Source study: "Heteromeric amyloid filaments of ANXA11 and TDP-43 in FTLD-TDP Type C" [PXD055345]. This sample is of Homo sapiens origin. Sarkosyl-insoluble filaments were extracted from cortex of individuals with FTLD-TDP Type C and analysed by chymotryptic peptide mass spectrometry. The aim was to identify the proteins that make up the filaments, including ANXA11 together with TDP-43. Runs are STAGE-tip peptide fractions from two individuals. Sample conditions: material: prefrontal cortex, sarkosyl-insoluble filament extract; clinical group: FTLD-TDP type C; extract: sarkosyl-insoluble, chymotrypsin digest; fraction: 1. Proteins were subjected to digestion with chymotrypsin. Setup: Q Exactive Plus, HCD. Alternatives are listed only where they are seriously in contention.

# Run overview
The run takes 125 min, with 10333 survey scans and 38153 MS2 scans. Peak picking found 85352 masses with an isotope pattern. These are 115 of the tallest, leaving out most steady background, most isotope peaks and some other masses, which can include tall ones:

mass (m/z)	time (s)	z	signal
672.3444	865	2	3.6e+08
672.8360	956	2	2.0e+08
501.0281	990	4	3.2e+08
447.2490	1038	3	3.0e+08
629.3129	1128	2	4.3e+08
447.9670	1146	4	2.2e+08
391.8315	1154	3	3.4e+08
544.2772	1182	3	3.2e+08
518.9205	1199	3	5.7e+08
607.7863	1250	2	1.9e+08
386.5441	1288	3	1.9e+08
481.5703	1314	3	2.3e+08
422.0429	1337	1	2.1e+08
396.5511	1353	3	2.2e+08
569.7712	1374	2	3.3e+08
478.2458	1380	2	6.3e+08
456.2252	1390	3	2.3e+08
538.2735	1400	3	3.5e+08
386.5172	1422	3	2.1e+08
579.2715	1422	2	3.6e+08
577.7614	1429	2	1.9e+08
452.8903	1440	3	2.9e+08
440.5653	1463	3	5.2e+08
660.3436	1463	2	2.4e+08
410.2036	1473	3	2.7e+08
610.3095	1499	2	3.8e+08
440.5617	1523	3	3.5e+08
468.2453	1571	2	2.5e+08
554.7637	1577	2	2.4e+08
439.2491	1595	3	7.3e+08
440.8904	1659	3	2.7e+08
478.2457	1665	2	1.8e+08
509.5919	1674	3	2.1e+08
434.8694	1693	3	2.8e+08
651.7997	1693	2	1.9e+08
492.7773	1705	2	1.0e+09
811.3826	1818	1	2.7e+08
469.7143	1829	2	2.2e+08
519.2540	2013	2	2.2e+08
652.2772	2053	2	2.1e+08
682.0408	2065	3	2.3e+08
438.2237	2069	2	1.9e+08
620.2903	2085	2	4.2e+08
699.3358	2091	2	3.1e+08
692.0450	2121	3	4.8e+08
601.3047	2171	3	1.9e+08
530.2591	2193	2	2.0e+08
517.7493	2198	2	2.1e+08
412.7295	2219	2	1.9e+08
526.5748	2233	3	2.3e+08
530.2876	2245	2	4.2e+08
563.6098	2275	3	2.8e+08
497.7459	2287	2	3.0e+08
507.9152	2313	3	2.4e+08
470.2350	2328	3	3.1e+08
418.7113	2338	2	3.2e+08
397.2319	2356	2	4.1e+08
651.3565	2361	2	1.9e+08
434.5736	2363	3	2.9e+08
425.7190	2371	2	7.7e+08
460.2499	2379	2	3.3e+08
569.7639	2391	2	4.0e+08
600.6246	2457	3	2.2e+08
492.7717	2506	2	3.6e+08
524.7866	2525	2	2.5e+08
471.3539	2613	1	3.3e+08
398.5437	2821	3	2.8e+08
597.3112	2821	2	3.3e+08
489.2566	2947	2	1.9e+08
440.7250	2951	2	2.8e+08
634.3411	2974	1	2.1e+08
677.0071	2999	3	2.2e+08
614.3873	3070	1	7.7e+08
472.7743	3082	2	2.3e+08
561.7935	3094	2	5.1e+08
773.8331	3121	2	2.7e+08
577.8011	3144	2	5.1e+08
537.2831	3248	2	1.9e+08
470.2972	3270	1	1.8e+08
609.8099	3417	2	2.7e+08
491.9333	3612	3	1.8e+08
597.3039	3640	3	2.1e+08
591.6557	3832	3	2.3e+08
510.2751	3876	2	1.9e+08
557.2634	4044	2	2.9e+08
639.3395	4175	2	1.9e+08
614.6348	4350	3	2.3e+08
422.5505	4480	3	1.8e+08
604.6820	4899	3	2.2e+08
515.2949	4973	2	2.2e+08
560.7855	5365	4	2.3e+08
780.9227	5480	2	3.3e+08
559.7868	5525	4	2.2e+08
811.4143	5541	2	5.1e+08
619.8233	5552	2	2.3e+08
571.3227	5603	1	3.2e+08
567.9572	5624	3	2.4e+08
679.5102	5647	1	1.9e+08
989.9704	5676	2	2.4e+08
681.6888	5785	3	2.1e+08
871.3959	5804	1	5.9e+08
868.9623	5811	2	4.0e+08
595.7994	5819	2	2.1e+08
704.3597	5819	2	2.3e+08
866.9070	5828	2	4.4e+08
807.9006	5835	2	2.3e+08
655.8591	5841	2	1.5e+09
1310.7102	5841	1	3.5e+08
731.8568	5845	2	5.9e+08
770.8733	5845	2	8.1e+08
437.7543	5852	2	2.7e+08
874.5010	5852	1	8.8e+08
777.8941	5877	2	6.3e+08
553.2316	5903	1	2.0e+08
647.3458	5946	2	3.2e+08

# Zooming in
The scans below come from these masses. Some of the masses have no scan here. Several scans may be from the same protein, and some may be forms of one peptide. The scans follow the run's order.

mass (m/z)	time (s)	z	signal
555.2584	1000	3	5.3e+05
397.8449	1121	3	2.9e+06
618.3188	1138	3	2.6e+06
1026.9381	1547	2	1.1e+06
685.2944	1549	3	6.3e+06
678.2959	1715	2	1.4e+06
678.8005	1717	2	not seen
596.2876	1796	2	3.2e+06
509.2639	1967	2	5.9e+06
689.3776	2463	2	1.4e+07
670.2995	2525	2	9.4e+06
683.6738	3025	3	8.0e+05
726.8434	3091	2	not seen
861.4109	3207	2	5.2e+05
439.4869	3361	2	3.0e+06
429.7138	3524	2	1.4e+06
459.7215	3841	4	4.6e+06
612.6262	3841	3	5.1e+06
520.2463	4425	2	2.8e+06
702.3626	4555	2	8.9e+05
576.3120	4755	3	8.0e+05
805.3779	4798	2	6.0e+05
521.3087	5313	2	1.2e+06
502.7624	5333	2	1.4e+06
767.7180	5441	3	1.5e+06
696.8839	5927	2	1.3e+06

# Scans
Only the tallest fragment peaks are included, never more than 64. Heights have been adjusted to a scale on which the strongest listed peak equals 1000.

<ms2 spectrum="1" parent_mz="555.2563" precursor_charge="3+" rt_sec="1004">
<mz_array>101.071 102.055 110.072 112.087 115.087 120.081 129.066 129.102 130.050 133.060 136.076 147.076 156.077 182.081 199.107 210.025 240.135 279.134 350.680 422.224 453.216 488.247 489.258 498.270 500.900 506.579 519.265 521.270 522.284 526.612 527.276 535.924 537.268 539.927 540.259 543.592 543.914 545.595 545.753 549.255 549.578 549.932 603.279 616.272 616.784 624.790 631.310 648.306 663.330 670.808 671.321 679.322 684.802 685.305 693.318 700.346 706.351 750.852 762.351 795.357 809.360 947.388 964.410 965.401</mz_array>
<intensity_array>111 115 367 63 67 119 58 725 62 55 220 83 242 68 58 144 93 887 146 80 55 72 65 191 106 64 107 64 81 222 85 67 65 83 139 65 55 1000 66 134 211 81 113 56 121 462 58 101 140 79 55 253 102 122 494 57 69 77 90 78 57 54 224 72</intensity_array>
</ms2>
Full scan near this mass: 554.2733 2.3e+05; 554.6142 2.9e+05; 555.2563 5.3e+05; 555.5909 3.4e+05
Potential peptides:
1. RFSQENSDQRHPY: 99%
Protein: Cytochrome P450 4X1 (CYP4X1, Q8N118)
Fragment ions:
182.081,y1
279.134,y2
700.346,y5
350.680,y5^2+
519.265,b4
648.306,b5
762.351,b6
964.410,b8
624.790,b10^2+
693.318,b11^2+
947.388,b8-17
616.272,b10-17^2+
684.802,b11-17^2+
549.255,parent-18^3+
549.578,parent-17^3+
422.224,internal QRH
101.071,imm Q
102.055,imm E
110.072,imm H
112.087,imm R-17
120.081,imm F
136.076,imm Y
685.305,b11-17^2+ isotope

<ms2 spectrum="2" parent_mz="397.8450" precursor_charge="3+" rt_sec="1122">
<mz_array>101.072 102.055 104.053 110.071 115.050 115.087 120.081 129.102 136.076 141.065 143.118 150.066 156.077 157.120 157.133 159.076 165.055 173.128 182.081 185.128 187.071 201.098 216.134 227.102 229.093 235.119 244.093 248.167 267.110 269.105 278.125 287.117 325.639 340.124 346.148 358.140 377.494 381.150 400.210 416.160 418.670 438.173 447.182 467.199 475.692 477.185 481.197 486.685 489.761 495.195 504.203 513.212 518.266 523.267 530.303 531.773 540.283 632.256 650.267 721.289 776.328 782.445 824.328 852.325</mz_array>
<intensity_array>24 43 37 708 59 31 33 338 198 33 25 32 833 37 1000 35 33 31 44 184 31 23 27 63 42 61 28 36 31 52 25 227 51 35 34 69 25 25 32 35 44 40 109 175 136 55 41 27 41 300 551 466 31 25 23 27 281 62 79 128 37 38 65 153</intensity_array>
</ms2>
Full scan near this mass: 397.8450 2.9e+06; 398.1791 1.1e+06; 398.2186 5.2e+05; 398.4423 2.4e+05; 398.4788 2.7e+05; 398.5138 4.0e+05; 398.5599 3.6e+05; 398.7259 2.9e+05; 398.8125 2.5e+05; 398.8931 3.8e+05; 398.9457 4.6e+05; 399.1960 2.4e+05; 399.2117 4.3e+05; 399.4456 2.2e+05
Potential peptides:
1. ALGGGGEHPEMH: 99%
Protein: Probable E3 ubiquitin-protein ligase DTX3 (DTX3, Q8N9I9)
Fragment ions:
156.077,y1
287.117,y2
416.160,y3
513.212,y4
650.267,y5
325.639,y5^2+
418.670,y7^2+
447.182,y8^2+
475.692,y9^2+
504.203,y10^2+
185.128,b2
269.105,y2-18
632.256,y5-18
438.173,y8-18^2+
157.133,a2
115.050,internal GG
159.076,internal GE-28
187.071,internal GE
227.102,internal PE
229.093,internal GGGG
235.119,internal HP
244.093,internal GGE
267.110,internal EH
358.140,internal PEM
381.150,internal GGEH
102.055,imm E
104.053,imm M
110.071,imm H

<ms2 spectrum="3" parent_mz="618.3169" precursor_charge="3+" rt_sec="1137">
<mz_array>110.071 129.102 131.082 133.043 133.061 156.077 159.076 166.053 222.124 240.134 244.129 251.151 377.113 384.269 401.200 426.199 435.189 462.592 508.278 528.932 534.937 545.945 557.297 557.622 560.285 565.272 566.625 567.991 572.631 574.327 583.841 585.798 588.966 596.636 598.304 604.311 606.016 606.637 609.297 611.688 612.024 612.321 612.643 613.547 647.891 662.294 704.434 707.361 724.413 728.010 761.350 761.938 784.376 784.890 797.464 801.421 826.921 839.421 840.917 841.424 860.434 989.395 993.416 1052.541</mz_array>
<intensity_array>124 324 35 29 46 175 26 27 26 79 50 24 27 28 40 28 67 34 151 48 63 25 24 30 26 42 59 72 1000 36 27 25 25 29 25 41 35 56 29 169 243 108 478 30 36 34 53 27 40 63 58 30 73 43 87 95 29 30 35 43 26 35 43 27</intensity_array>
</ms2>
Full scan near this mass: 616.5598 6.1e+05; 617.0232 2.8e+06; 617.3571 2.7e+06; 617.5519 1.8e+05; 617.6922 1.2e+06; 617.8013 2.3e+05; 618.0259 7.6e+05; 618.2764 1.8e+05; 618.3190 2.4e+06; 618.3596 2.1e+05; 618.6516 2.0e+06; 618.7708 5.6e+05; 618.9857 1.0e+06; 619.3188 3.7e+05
Potential peptides:
1. ASGDRSARQAELGREIH: 80%
Protein: Peroxisomal acyl-coenzyme A oxidase 3 (ACOX3, O15254), if the peptide is right
Fragment ions:
156.077,y1
724.413,y6
1052.541,y9
159.076,b2
401.200,b8^2+
565.272,b11^2+
251.151,y2-18
839.421,y15-17^2+
784.376,b8-17
840.917,b16-17^2+
131.082,a2
612.321,parent-18^3+
612.643,parent-17^3+
110.071,imm H
841.424,b16-17^2+ isotope

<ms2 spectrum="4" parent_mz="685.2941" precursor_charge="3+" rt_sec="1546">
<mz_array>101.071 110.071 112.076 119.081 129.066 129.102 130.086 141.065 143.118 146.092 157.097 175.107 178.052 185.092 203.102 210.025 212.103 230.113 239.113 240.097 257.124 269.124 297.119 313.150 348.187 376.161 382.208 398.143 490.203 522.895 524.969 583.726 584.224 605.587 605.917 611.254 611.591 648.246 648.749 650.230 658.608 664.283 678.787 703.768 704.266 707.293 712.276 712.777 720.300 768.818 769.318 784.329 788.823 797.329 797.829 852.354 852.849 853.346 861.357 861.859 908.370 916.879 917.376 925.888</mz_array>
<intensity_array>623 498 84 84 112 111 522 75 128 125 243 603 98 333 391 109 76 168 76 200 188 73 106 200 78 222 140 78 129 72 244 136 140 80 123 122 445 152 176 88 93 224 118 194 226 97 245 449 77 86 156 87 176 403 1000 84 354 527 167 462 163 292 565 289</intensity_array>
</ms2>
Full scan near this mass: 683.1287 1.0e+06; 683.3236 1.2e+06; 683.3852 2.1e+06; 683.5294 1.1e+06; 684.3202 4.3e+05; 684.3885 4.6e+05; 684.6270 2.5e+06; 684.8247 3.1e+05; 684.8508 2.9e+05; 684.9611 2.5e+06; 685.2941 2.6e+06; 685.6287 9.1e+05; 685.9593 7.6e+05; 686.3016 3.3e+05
Potential peptides:
1. TTQQGIQEC[Carbamidomethyl]REAC[Carbamidomethyl]GGHGY picked at isotope +2: 98%
Protein: Peroxisomal acyl-coenzyme A oxidase 3 (ACOX3, O15254)
Fragment ions:
376.161,y3
490.203,y5
650.230,y6
583.726,y10^2+
648.246,y11^2+
712.276,y12^2+
768.818,y13^2+
797.329,y14^2+
861.357,y15^2+
203.102,b2
703.768,y12-17^2+
852.354,y15-18^2+
852.849,y15-17^2+
916.879,y16-17^2+
185.092,b2-18
313.150,b3-18
175.107,a2
101.071,imm Q
110.071,imm H
584.224,y10^2+ isotope
648.749,y11^2+ isotope
704.266,y12-17^2+ isotope
712.777,y12^2+ isotope
769.318,y13^2+ isotope
797.829,y14^2+ isotope
853.346,y15-17^2+ isotope
861.859,y15^2+ isotope
917.376,y16-17^2+ isotope

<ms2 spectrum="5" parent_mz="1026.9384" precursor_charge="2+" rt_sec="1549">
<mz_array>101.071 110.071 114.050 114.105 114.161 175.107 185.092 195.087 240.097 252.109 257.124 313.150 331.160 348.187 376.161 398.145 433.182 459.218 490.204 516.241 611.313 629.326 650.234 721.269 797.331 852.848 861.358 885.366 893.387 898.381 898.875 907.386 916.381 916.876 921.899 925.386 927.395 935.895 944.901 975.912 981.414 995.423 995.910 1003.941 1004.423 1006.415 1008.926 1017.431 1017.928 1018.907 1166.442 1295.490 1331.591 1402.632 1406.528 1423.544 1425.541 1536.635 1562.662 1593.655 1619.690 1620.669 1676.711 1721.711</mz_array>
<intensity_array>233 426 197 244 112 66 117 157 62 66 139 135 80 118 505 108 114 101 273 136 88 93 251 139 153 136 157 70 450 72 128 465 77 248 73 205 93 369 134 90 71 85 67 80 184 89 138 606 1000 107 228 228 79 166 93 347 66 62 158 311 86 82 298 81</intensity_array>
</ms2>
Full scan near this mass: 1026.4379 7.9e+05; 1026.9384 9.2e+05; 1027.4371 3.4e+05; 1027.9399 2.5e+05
Potential peptides:
1. TTQQGIQEC[Carbamidomethyl]REAC[Carbamidomethyl]GGHGY picked at isotope +1: 99%
Protein: Peroxisomal acyl-coenzyme A oxidase 3 (ACOX3, O15254)
Fragment ions:
376.161,y3
433.182,y4
490.204,y5
650.234,y6
721.269,y7
1006.415,y9
1166.442,y10
1295.490,y11
1423.544,y12
1536.635,y13
1593.655,y14
797.331,y14^2+
1721.711,y15
861.358,y15^2+
925.386,y16^2+
975.912,y17^2+
331.160,b3
459.218,b4
516.241,b5
629.326,b6
1331.591,b11
1402.632,b12
1562.662,b13
1619.690,b14
1676.711,b15
907.386,b16^2+
935.895,b17^2+
1406.528,y12-17
852.848,y15-17^2+
916.381,y16-18^2+
916.876,y16-17^2+
185.092,b2-18
313.150,b3-18
611.313,b6-18
898.381,b16-18^2+
898.875,b16-17^2+
175.107,a2
1017.431,parent-18^2+
1017.928,parent-17^2+
195.087,internal GH
252.109,internal GGH
257.124,internal QQ
101.071,imm Q
110.071,imm H

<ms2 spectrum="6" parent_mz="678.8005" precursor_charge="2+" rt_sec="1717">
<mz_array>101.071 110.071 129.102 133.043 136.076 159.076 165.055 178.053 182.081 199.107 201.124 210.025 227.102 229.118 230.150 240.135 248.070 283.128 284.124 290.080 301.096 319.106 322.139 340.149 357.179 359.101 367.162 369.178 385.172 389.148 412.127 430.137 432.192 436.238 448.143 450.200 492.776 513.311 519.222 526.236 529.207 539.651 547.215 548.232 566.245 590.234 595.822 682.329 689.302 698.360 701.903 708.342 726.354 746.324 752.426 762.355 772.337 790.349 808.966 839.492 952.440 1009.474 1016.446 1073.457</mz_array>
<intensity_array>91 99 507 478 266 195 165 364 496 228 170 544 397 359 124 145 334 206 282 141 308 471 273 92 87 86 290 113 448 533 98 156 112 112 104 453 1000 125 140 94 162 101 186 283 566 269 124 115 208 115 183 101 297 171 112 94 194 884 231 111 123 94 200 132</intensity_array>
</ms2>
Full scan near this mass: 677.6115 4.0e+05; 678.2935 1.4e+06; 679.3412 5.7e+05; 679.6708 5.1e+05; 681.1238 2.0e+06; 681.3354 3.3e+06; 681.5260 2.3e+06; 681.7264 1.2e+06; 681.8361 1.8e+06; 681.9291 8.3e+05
Potential peptides:
1. NRM[Oxidation]GDVTPEGTY picked at isotope +1: 99%
Protein: Peroxisomal acyl-coenzyme A oxidase 3 (ACOX3, O15254)
Fragment ions:
182.081,y1
283.128,y2
340.149,y3
566.245,y5
590.234,b5
689.302,b6
790.349,b7
1016.446,b9
1073.457,b10
322.139,y3-18
548.232,y5-18
526.236,b5-64
726.354,b7-64
772.337,b7-18
952.440,b9-64
1009.474,b10-64
762.355,a7
284.124,internal PEG
385.172,internal TPEG
136.076,imm Y

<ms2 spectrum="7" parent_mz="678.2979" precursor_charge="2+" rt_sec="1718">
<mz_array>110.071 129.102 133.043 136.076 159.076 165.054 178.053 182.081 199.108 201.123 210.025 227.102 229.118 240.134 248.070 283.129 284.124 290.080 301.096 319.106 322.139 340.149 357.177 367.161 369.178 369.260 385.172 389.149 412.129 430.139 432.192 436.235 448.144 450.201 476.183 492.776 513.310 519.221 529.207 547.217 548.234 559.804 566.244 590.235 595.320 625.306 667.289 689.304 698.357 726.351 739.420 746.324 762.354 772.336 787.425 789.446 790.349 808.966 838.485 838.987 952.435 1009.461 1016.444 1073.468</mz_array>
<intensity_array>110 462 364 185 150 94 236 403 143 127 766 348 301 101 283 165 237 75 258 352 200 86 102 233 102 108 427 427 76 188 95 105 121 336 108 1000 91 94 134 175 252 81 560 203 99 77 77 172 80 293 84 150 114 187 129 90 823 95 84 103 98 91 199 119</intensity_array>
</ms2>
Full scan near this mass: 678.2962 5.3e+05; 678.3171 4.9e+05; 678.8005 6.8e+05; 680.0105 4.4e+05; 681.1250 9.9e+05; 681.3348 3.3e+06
Potential peptides:
1. NRM[Oxidation]GDVTPEGTY: 99%
Protein: Peroxisomal acyl-coenzyme A oxidase 3 (ACOX3, O15254)
Fragment ions:
182.081,y1
283.129,y2
340.149,y3
566.244,y5
667.289,y6
590.235,b5
689.304,b6
790.349,b7
1016.444,b9
1073.468,b10
322.139,y3-18
548.234,y5-18
625.306,b6-64
726.351,b7-64
772.336,b7-18
1009.461,b10-64
762.354,a7
284.124,internal PEG
385.172,internal TPEG
136.076,imm Y

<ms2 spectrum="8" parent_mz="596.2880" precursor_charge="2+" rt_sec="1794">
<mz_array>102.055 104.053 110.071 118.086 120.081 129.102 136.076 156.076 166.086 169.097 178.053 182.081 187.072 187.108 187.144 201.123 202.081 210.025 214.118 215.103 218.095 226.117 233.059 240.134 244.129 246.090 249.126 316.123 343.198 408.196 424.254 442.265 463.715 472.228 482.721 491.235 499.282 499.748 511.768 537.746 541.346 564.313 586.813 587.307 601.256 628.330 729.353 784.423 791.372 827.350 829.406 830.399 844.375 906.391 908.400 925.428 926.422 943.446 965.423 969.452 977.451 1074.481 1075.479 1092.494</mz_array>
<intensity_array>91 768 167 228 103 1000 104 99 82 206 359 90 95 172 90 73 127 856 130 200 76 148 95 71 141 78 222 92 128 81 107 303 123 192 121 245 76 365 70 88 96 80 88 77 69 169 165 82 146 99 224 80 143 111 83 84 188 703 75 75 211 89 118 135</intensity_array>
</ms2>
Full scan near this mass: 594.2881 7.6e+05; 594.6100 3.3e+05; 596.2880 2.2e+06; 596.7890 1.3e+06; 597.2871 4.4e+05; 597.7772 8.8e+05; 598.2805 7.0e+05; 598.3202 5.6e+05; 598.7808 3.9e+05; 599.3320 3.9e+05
Potential peptides:
1. VDKVGESNNMV: 99%
Protein: Vesicle transport protein GOT1B (GOLT1B, Q9Y3E0)
Fragment ions:
118.086,y1
249.126,y2
1092.494,y10
215.103,b2
343.198,b3
442.265,b4
499.282,b5
628.330,b6
829.406,b8
943.446,b9
472.228,b9^2+
1074.481,b10
537.746,b10^2+
1075.479,y10-17
424.254,b4-18
925.428,b9-18
926.422,b9-17
463.715,b9-17^2+
187.108,a2
316.123,internal SNN
102.055,imm E
104.053,imm M

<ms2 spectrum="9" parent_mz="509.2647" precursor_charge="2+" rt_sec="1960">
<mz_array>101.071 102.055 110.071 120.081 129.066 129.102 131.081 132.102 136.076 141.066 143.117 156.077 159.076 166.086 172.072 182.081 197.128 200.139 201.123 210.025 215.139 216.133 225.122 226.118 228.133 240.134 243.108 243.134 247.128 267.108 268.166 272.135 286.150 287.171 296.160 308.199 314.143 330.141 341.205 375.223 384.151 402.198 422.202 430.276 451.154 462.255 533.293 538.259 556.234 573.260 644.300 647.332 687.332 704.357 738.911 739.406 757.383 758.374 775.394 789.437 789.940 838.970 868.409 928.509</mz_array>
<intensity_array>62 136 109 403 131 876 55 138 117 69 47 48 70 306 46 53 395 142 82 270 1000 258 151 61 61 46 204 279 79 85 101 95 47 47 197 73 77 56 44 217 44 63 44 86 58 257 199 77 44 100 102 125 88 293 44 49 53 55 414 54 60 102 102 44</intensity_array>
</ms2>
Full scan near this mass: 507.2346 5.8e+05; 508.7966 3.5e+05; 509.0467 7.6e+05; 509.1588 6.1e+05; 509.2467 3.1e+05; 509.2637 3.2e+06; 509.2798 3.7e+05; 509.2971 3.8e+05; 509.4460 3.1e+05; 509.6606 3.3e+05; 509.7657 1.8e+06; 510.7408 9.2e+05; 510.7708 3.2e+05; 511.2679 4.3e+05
Potential peptides:
1. ELAGNASKDL: 99%
Protein: Histone H2A.Z (H2AZ1, P0C0S5) (or a close relative)
Fragment ions:
132.102,y1
247.128,y2
375.223,y3
462.255,y4
533.293,y5
647.332,y6
704.357,y7
775.394,y8
243.134,b2
687.332,y7-17
757.383,y8-18
758.374,y8-17
225.122,b2-18
296.160,b3-18
538.259,b6-18
868.409,b9-18
102.055,a1
215.139,a2
101.071,internal AG-28
129.066,internal AG
131.081,internal AS-28
141.066,internal AS-18
159.076,internal AS
172.072,internal GN
216.133,internal SK
243.108,internal AGN
287.171,internal ASK
314.143,internal AGNA
330.141,internal GNAS
402.198,internal ASKD

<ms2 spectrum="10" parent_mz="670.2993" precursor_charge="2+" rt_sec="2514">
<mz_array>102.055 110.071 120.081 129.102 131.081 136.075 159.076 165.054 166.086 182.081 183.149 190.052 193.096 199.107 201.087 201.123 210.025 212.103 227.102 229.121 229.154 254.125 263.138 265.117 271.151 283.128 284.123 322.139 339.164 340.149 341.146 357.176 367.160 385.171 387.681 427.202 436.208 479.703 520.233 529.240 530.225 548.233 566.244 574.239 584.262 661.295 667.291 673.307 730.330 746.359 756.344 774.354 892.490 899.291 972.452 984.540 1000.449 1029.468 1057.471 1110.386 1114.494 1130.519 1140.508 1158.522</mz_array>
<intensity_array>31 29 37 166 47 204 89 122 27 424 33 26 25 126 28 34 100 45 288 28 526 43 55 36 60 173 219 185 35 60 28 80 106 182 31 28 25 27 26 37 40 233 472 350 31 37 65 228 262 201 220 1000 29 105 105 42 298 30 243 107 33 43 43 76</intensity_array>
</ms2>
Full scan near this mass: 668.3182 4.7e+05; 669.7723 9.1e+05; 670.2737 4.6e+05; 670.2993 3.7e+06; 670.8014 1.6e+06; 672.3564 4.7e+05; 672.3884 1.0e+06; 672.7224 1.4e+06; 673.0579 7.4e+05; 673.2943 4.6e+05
Relative to scan 7, this peptide measures about 16.00 Da lighter. The peaks in common include scan 7's y1, y2, y3, y5 and y6. Moved by the same mass: that scan's b5 to 574.239, b6 to 673.307, b7 to 774.354, b9 to 1000.449, b10 to 1057.471.
Potential peptides:
1. NRMGDVTPEGTY: 99%
Protein: Peroxisomal acyl-coenzyme A oxidase 3 (ACOX3, O15254)
Fragment ions:
182.081,y1
283.128,y2
340.149,y3
566.244,y5
667.291,y6
271.151,b2
574.239,b5
673.307,b6
774.354,b7
387.681,b7^2+
436.208,b8^2+
1000.449,b9
1057.471,b10
529.240,b10^2+
1158.522,b11
265.117,y2-18
322.139,y3-18
548.233,y5-18
254.125,b2-17
756.344,b7-18
427.202,b8-18^2+
520.233,b10-18^2+
1140.508,b11-18
746.359,a7
972.452,a9
1130.519,a11
661.295,parent-18^2+
131.081,internal GT-28
159.076,internal GT
199.107,internal TP
201.123,internal VT
227.102,internal PE
284.123,internal PEG
385.171,internal TPEG
102.055,imm E
136.075,imm Y

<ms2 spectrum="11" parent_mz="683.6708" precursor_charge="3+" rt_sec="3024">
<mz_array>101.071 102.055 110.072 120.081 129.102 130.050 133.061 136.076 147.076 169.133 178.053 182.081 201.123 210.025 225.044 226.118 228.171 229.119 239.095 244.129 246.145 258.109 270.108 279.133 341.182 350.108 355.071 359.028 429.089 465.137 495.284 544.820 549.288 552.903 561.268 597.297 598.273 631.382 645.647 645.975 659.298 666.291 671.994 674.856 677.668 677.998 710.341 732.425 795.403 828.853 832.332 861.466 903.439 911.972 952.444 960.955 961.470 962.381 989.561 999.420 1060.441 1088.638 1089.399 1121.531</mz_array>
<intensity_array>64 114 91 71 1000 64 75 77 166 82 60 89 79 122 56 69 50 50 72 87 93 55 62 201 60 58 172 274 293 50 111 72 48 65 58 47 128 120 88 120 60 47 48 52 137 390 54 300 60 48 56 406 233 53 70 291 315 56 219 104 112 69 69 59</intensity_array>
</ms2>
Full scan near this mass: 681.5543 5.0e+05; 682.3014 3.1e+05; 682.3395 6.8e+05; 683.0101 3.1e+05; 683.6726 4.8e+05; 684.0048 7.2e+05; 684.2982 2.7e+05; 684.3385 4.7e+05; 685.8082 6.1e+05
Potential peptides:
1. KDSEENEEVKETTLREL: 99%
Protein: Cyclin-dependent kinase-like 5 (CDKL5, O76039)
Fragment ions:
631.382,y5
732.425,y6
861.466,y7
989.561,y8
495.284,y8^2+
1088.638,y9
544.820,y9^2+
795.403,y13^2+
903.439,y15^2+
960.955,y16^2+
244.129,b2
832.332,b7
1060.441,b9
659.298,b11^2+
952.444,y16-17^2+
226.118,b2-18
677.668,parent-18^3+
677.998,parent-17^3+
102.055,imm E

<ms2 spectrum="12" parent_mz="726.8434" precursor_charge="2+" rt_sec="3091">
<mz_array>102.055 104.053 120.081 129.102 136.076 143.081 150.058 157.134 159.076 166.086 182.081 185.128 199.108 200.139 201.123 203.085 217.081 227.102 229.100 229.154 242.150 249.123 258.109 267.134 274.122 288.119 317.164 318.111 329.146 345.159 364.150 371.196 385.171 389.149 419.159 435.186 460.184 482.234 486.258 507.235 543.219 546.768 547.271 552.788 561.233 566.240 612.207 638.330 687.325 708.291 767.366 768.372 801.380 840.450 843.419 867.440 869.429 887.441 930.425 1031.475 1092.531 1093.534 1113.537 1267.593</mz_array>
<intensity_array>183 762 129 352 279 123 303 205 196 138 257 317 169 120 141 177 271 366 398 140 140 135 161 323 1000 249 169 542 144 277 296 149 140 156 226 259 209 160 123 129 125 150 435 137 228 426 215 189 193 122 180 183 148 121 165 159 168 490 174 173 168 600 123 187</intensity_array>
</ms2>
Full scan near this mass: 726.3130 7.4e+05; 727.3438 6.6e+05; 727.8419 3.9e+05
Against scan 10, the neutral mass is about 113.09 Da heavier. The peaks in common include scan 10's y1 and y5. Moved by the same mass: that scan's b5 to 687.325 (b6 here), b7 to 887.441 (b8 here), b9 to 1113.537 (b10 here).
Potential peptides:
1. LNRMGDVTPEGTY: 90%
Protein: Peroxisomal acyl-coenzyme A oxidase 3 (ACOX3, O15254)
Fragment ions:
182.081,y1
566.240,y5
687.325,b6
887.441,b8
1113.537,b10
869.429,b8-18
200.139,a2
102.055,imm E
104.053,imm M
136.076,imm Y
Probably mixed in: LASSPEVEGVSGRY, charge 2, m/z 725.86; its peaks: b2 185.128, y4 482.234, y6 638.330, y7 767.366, y10 1092.531

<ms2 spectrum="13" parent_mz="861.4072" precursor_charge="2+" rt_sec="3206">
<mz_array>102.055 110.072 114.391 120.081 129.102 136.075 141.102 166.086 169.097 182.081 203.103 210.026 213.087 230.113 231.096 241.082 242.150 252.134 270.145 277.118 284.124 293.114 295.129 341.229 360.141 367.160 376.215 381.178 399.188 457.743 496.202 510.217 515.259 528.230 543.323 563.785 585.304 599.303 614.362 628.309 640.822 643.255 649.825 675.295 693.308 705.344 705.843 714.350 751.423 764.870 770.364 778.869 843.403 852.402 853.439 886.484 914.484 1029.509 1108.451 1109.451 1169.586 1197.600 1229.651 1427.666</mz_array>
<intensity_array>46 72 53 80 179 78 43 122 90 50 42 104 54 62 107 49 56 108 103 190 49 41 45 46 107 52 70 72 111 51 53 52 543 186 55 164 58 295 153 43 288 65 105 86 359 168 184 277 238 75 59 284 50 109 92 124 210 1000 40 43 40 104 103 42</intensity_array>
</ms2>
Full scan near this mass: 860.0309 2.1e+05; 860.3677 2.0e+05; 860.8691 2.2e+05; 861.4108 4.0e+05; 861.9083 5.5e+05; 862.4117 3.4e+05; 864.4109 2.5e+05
Potential peptides:
1. AIRTTAHYDPATEEF: 99%
Protein: Peroxisomal acyl-coenzyme A oxidase 3 (ACOX3, O15254)
Fragment ions:
166.086,y1
295.129,y2
693.308,y6
1108.451,y9
341.229,b3
543.323,b5
614.362,b6
751.423,b7
376.215,b7^2+
914.484,b8
457.743,b8^2+
1029.509,b9
515.259,b9^2+
563.785,b10^2+
1197.600,b11
599.303,b11^2+
649.825,b12^2+
714.350,b13^2+
778.869,b14^2+
277.118,y2-18
675.295,y6-18
640.822,b12-18^2+
705.344,b13-18^2+
770.364,b14-17^2+
886.484,a8
852.402,parent-18^2+
141.102,internal PA-28
169.097,internal PA
203.103,internal TT
213.087,internal DP
231.096,internal TE
252.134,internal PAT-18
270.145,internal PAT
284.124,internal DPA
360.141,internal TEE
399.188,internal PATE
528.230,internal PATEE
102.055,imm E
110.072,imm H
120.081,imm F
136.075,imm Y
705.843,b13-18^2+ isotope
1109.451,y9 isotope

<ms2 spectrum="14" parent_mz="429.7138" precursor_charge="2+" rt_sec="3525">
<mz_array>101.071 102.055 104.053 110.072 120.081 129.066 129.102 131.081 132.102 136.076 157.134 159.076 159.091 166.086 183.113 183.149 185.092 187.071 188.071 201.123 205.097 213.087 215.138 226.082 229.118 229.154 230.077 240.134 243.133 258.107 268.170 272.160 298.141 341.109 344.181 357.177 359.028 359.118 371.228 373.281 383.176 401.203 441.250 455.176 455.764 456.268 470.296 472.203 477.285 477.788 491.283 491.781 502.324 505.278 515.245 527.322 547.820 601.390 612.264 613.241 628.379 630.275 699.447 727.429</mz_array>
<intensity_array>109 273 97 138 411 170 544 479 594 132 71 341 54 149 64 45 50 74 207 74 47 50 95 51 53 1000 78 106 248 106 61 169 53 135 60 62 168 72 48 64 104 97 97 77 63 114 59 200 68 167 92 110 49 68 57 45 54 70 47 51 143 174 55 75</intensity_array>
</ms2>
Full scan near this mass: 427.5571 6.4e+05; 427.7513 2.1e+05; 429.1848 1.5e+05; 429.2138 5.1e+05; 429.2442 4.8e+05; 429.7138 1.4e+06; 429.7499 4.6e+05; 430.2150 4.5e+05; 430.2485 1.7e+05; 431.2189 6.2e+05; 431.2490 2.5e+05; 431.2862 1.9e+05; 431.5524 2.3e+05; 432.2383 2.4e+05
Potential peptides:
1. SALENDPL: 95%
Protein: Peroxisomal acyl-coenzyme A oxidase 3 (ACOX3, O15254)
Fragment ions:
132.102,y1
229.154,y2
344.181,y3
159.076,b2
272.160,b3
401.203,b4
515.245,b5
630.275,b6
612.264,b6-18
613.241,b6-17
131.081,a2
341.109,internal END-18
357.177,internal LEN
359.118,internal END
472.203,internal LEND
102.055,imm E

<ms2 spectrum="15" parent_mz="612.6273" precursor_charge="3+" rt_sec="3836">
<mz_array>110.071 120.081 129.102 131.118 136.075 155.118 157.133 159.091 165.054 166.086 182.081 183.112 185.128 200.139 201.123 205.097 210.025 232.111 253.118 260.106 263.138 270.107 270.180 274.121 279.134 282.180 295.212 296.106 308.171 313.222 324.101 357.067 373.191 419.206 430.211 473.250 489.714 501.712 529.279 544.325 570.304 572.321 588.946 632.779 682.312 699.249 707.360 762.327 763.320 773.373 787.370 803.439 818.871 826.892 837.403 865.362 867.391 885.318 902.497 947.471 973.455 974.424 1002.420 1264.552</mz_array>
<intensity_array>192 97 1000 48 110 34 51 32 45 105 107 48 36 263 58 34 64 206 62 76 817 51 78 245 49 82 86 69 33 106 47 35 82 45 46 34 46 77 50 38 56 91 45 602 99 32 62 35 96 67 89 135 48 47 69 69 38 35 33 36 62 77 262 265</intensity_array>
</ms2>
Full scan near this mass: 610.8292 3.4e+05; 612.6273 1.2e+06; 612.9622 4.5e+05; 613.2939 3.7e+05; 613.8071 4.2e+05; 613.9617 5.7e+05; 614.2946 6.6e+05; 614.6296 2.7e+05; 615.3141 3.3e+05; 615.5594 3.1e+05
Potential peptides:
1. AKLC[Carbamidomethyl]VPGDQC[Carbamidomethyl]HGLHPF: 99%
Protein: Peroxisomal acyl-coenzyme A oxidase 3 (ACOX3, O15254)
Fragment ions:
166.086,y1
263.138,y2
570.304,y5
707.360,y6
867.391,y7
1264.552,y11
632.779,y11^2+
682.312,y12^2+
762.327,y13^2+
818.871,y14^2+
588.946,y15^3+
200.139,b2
313.222,b3
473.250,b4
572.321,b5
787.370,b14^2+
489.714,y8-17^2+
183.112,b2-17
295.212,b3-18
826.892,b15-18^2+
544.325,a5
232.111,internal C[Carbamidomethyl]V-28
260.106,internal C[Carbamidomethyl]V
270.107,internal PGD
274.121,internal LC[Carbamidomethyl]
308.171,internal HGL
373.191,internal LC[Carbamidomethyl]V
110.071,imm H
120.081,imm F

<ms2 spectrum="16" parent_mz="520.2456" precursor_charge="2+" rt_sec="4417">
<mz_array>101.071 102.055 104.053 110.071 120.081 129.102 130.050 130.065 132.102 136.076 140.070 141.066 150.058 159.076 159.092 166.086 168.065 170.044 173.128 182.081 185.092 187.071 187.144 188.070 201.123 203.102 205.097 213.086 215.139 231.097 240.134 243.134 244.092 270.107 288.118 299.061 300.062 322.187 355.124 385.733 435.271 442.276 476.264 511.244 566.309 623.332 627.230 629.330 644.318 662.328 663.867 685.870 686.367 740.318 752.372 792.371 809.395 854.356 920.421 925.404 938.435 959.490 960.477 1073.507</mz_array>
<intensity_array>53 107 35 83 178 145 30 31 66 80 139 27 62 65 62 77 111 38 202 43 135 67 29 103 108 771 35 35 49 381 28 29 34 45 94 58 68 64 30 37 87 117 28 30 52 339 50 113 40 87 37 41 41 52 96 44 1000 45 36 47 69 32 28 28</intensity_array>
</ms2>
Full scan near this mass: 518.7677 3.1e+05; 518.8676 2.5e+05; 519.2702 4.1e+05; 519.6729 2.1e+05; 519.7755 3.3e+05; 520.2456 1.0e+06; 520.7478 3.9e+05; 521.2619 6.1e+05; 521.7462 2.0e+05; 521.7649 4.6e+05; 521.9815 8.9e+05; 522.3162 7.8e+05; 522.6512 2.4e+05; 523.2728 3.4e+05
Potential peptides:
1. TEGEGMLRF: 99%
Protein: Peroxisomal acyl-coenzyme A oxidase 3 (ACOX3, O15254)
Fragment ions:
166.086,y1
322.187,y2
435.271,y3
566.309,y4
623.332,y5
752.372,y6
809.395,y7
938.435,y8
231.097,b2
288.118,b3
792.371,y7-17
920.421,y8-18
213.086,b2-18
270.107,b3-18
203.102,a2
511.244,parent-18^2+
159.076,internal EG-28
187.071,internal EG
244.092,internal GEG
102.055,imm E
104.053,imm M
120.081,imm F

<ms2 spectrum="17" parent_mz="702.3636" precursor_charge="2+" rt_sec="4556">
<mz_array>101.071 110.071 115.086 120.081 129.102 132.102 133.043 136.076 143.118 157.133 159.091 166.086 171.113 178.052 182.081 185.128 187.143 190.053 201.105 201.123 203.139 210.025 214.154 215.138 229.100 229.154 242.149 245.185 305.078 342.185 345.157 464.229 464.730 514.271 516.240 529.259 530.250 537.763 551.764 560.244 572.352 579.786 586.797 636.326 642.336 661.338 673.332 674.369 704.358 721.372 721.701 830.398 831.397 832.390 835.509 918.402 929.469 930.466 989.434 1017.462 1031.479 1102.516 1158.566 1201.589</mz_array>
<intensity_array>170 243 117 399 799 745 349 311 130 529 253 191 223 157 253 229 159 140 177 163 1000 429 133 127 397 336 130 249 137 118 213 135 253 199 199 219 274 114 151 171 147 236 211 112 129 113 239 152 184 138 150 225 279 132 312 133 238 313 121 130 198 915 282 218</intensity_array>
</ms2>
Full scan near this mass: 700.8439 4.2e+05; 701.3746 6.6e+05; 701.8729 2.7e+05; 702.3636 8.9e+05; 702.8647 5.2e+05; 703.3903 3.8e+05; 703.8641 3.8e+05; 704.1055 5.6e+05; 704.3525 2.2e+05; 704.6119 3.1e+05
Potential peptides:
1. ALC[Carbamidomethyl]SQLKDDAVAL: 98%
Protein: Peroxisomal acyl-coenzyme A oxidase 3 (ACOX3, O15254)
Fragment ions:
132.102,y1
203.139,y2
185.128,b2
345.157,b3
560.244,b5
673.332,b6
1031.479,b9
516.240,b9^2+
1102.516,b10
551.764,b10^2+
1201.589,b11
157.133,a2
242.149,internal AVA
101.071,imm Q
133.043,imm C(cam)

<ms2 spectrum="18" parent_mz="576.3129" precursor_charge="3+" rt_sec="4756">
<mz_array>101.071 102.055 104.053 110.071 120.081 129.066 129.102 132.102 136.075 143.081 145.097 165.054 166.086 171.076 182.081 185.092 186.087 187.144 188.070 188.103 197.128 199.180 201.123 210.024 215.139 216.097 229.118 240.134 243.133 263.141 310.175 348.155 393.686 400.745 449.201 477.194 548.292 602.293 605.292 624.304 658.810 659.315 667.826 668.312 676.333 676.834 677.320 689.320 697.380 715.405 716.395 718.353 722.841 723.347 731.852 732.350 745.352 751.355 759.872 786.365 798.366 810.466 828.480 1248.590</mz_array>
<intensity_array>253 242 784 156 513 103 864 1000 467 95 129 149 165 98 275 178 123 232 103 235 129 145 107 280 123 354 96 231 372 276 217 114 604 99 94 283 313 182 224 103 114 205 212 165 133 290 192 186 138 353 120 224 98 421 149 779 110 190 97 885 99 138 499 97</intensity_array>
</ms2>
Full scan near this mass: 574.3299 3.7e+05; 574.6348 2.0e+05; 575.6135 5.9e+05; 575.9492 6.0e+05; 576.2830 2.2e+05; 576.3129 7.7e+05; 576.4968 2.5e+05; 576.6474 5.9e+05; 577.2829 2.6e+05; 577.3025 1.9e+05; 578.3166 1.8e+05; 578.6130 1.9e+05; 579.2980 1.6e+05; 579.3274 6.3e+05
Potential peptides:
1. VSKDATLLLPSYEKY: 99%
Protein: Probable E3 ubiquitin-protein ligase DTX3 (DTX3, Q8N9I9)
Fragment ions:
182.081,y1
310.175,y2
689.320,y5
786.365,y6
393.686,y6^2+
715.405,b7
828.480,b8
697.380,b7-18
810.466,b8-18
348.155,internal PSY
477.194,internal PSYE
605.292,internal PSYEK
102.055,imm E
136.075,imm Y

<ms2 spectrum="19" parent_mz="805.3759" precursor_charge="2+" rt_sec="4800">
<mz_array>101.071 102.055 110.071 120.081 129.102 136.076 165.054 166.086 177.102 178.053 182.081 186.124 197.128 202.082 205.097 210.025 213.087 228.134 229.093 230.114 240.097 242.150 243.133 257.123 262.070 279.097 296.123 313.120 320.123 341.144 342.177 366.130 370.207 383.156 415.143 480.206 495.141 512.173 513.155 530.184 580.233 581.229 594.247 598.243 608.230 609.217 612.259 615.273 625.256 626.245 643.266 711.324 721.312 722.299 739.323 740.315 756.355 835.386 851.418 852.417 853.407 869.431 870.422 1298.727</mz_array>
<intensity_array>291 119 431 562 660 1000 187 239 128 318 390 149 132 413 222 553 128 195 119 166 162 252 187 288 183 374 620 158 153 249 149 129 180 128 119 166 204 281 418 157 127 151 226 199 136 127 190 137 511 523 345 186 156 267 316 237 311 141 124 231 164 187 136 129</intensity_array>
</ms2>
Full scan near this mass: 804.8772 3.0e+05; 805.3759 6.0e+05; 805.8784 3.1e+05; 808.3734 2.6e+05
Potential peptides:
1. EGDNNILLQQTSNY picked at isotope +1: 99%
Protein: Peroxisomal acyl-coenzyme A oxidase 3 (ACOX3, O15254)
Fragment ions:
182.081,y1
296.123,y2
383.156,y3
612.259,y5
740.315,y6
853.407,y7
530.184,b5
643.266,b6
756.355,b7
869.431,b8
279.097,y2-17
366.130,y3-17
594.247,y5-18
722.299,y6-18
835.386,y7-18
512.173,b5-18
513.155,b5-17
625.256,b6-18
626.245,b6-17
739.323,b7-17
851.418,b8-18
852.417,b8-17
102.055,a1
615.273,a6
202.082,internal SN
228.134,internal NI
229.093,internal NN
230.114,internal QT
242.150,internal LQ
257.123,internal QQ
342.177,internal NNI
370.207,internal LQQ
101.071,imm Q
136.076,imm Y

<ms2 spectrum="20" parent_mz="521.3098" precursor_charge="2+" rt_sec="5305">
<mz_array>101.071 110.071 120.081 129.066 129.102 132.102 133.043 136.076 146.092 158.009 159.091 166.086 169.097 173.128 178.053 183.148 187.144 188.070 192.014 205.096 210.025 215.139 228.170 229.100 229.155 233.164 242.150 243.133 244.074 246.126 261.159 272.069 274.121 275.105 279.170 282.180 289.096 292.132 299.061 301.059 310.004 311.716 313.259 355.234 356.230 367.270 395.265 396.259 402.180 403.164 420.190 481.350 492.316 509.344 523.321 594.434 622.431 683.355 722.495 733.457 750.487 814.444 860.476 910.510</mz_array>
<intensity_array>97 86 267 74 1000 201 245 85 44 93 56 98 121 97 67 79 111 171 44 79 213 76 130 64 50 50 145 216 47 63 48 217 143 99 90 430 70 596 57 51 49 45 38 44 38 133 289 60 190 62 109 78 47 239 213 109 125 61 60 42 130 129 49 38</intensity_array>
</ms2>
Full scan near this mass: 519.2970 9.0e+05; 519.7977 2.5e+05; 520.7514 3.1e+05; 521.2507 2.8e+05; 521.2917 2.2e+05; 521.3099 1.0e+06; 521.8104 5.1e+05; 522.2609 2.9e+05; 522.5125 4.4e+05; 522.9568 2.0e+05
Potential peptides:
1. KVPALIQC[Carbamidomethyl]L: 99%
Protein: Peroxisomal acyl-coenzyme A oxidase 3 (ACOX3, O15254)
Fragment ions:
132.102,y1
292.132,y2
420.190,y3
814.444,y7
228.170,b2
396.259,b4
509.344,b5
622.431,b6
311.716,b6^2+
750.487,b7
910.510,b8
274.121,y2-18
402.180,y3-18
403.164,y3-17
492.316,b5-17
733.457,b7-17
481.350,a5
594.434,a6
722.495,a7
282.180,internal PAL
355.234,internal LIQ
395.265,internal PALI
523.321,internal PALIQ
683.355,internal PALIQC[Carbamidomethyl]
101.071,imm Q
133.043,imm C(cam)

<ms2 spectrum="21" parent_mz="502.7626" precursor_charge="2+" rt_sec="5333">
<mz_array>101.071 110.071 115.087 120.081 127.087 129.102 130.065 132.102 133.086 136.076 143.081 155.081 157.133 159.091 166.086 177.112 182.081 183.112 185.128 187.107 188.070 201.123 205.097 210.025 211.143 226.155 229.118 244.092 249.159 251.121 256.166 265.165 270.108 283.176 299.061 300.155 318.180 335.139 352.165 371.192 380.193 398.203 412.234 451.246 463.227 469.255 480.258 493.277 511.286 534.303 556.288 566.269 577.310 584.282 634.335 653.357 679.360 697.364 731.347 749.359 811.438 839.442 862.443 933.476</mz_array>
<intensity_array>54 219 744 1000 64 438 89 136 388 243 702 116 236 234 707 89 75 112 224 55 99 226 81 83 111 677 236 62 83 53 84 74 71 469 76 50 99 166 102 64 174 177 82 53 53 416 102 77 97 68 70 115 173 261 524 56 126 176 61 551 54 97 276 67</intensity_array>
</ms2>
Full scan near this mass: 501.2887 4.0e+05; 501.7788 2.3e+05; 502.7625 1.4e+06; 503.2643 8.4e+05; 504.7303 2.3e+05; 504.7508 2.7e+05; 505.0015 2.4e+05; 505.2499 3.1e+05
Potential peptides:
1. AALDGPKWF: 99%
Protein: Cytochrome P450 4X1 (CYP4X1, Q8N118)
Fragment ions:
166.086,y1
352.165,y2
480.258,y3
577.310,y4
634.335,y5
749.359,y6
862.443,y7
933.476,y8
143.081,b2
256.166,b3
371.192,b4
653.357,b7
839.442,b8
463.227,y3-17
731.347,y6-18
318.180,b7-18^2+
115.087,a2
127.087,internal GP-28
155.081,internal GP
157.133,internal AL-28
185.128,internal AL
201.123,internal LD-28
226.155,internal PK
229.118,internal LD
270.108,internal DGP
283.176,internal GPK
300.155,internal ALD
398.203,internal DGPK
412.234,internal PKW
469.255,internal GPKW
120.081,imm F
159.091,imm W

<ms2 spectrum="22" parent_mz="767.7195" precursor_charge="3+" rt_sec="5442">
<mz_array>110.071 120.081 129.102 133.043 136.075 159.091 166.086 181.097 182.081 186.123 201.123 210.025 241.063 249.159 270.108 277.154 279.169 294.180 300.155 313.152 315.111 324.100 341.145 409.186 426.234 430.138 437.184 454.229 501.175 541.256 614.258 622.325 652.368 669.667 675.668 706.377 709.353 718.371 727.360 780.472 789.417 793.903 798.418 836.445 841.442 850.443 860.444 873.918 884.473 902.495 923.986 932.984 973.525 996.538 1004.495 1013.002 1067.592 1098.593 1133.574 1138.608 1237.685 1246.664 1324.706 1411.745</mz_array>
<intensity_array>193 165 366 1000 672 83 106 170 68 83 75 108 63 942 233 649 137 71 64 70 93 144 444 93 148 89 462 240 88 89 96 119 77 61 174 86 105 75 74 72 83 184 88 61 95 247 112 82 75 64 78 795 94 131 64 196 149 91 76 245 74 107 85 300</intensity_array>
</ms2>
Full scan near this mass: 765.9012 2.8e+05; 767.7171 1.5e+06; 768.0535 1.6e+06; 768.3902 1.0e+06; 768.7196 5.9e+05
Potential peptides:
1. IYC[Carbamidomethyl]PGDAISSVAASEKSTGKIF: 99%
Protein: Peptidylprolyl isomerase domain and WD repeat-containing protein 1 (PPWD1, Q96BP3)
Fragment ions:
166.086,y1
279.169,y2
652.368,y6
780.472,y7
996.538,y9
1067.592,y10
1138.608,y11
1237.685,y12
1324.706,y13
1411.745,y14
706.377,y14^2+
884.473,y18^2+
932.984,y19^2+
622.325,y19^3+
1013.002,y20^2+
675.668,y20^3+
277.154,b2
437.184,b3
789.417,y16-18^2+
923.986,y19-18^2+
1004.495,y20-17^2+
249.159,a2
409.186,a3
186.123,internal GK
201.123,internal IS
270.108,internal PGD
300.155,internal DAI
315.111,internal C[Carbamidomethyl]PG
324.100,internal YC[Carbamidomethyl]
341.145,internal PGDA
430.138,internal C[Carbamidomethyl]PGD
454.229,internal PGDAI
120.081,imm F
133.043,imm C(cam)
136.075,imm Y

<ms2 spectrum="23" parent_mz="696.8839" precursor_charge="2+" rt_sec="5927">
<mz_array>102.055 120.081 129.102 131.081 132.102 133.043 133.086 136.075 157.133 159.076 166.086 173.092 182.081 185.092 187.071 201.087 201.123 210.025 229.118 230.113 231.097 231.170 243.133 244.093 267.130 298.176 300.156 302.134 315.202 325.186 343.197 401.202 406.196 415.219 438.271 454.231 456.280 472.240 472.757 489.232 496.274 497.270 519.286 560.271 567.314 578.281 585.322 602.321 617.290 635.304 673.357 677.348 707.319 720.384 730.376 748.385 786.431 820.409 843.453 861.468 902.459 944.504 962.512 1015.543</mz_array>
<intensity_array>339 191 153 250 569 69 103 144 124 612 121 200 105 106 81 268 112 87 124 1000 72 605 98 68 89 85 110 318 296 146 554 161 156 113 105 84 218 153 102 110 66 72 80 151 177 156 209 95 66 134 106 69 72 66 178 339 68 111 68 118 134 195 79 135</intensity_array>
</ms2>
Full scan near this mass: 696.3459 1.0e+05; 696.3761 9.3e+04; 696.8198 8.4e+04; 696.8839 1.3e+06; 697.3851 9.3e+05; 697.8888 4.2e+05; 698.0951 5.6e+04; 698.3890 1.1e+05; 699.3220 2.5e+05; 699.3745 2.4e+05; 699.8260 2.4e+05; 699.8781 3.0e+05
Potential peptides:
1. SAAILEYLTAEVL: 99%
Protein: Histone H2A.Z (H2AZ1, P0C0S5) (or a close relative)
Fragment ions:
132.102,y1
231.170,y2
159.076,b2
230.113,b3
343.197,b4
456.280,b5
585.322,b6
748.385,b7
861.468,b8
962.512,b9
325.186,b4-18
438.271,b5-18
567.314,b6-18
730.376,b7-18
843.453,b8-18
944.504,b9-18
1015.543,b10-18
131.081,a2
315.202,a4
173.092,internal TA
201.087,internal AE
201.123,internal EV-28
229.118,internal EV
243.133,internal LE
300.156,internal AEV
302.134,internal TAE
401.202,internal TAEV
406.196,internal LEY
415.219,internal LTAE
102.055,imm E
136.075,imm Y

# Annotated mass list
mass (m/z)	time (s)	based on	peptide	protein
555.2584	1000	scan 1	RFSQENSDQRHPY	CYP4X1
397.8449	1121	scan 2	ALGGGGEHPEMH	DTX3
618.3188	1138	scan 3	ASGDRSARQAELGREIH (uncertain)	ACOX3, if the peptide is right
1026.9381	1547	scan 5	TTQQGIQEC[Carbamidomethyl]REAC[Carbamidomethyl]GGHGY picked at isotope +1	ACOX3
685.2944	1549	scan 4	TTQQGIQEC[Carbamidomethyl]REAC[Carbamidomethyl]GGHGY picked at isotope +2	ACOX3
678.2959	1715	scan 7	NRM[Oxidation]GDVTPEGTY	ACOX3
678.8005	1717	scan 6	NRM[Oxidation]GDVTPEGTY picked at isotope +1	ACOX3
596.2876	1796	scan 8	VDKVGESNNMV	GOLT1B
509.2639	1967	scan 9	ELAGNASKDL	H2AZ1 (or a close relative)
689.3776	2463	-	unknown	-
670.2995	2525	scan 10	NRMGDVTPEGTY	ACOX3
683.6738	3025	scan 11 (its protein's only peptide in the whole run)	KDSEENEEVKETTLREL	CDKL5 (rests on one peptide)
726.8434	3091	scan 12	LNRMGDVTPEGTY	ACOX3
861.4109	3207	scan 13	AIRTTAHYDPATEEF	ACOX3
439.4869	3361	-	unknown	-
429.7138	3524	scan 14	SALENDPL	ACOX3
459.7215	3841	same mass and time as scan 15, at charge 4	AKLC[Carbamidomethyl]VPGDQC[Carbamidomethyl]HGLHPF	ACOX3
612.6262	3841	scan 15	AKLC[Carbamidomethyl]VPGDQC[Carbamidomethyl]HGLHPF	ACOX3
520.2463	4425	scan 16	TEGEGMLRF	ACOX3
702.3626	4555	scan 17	ALC[Carbamidomethyl]SQLKDDAVAL	ACOX3
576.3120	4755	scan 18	VSKDATLLLPSYEKY	DTX3
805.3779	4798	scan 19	EGDNNILLQQTSNY picked at isotope +1	ACOX3
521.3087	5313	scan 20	KVPALIQC[Carbamidomethyl]L	ACOX3
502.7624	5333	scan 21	AALDGPKWF	CYP4X1
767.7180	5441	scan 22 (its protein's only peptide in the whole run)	IYC[Carbamidomethyl]PGDAISSVAASEKSTGKIF	PPWD1 (rests on one peptide)
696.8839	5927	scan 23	SAAILEYLTAEVL	H2AZ1 (or a close relative)

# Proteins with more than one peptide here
- Scans 1 and 21: 2 peptides of Cytochrome P450 4X1 (CYP4X1, Q8N118). These scans cover residues 126-134 and 430-442 of its 509 residues.
- Scans 2 and 18: 2 peptides of Probable E3 ubiquitin-protein ligase DTX3 (DTX3, Q8N9I9). These scans cover residues 107-118 and 221-235 of its 347 residues.
- Scans 4, 5, 6, 7, 10, 12, 13, 14, 15, 16, 17, 19 and 20: 10 peptides of Peroxisomal acyl-coenzyme A oxidase 3 (ACOX3, O15254). These scans cover residues 39-47, 53-60, 102-110, 169-183, 211-226, 274-286, 414-431, 451-464 and 628-640 of its 700 residues. Scan 3 may belong here too.
- Scans 9 and 23: 2 peptides of Histone H2A.Z (H2AZ1, P0C0S5). These scans cover residues 55-77 of its 128 residues. Each could also come from a close relative.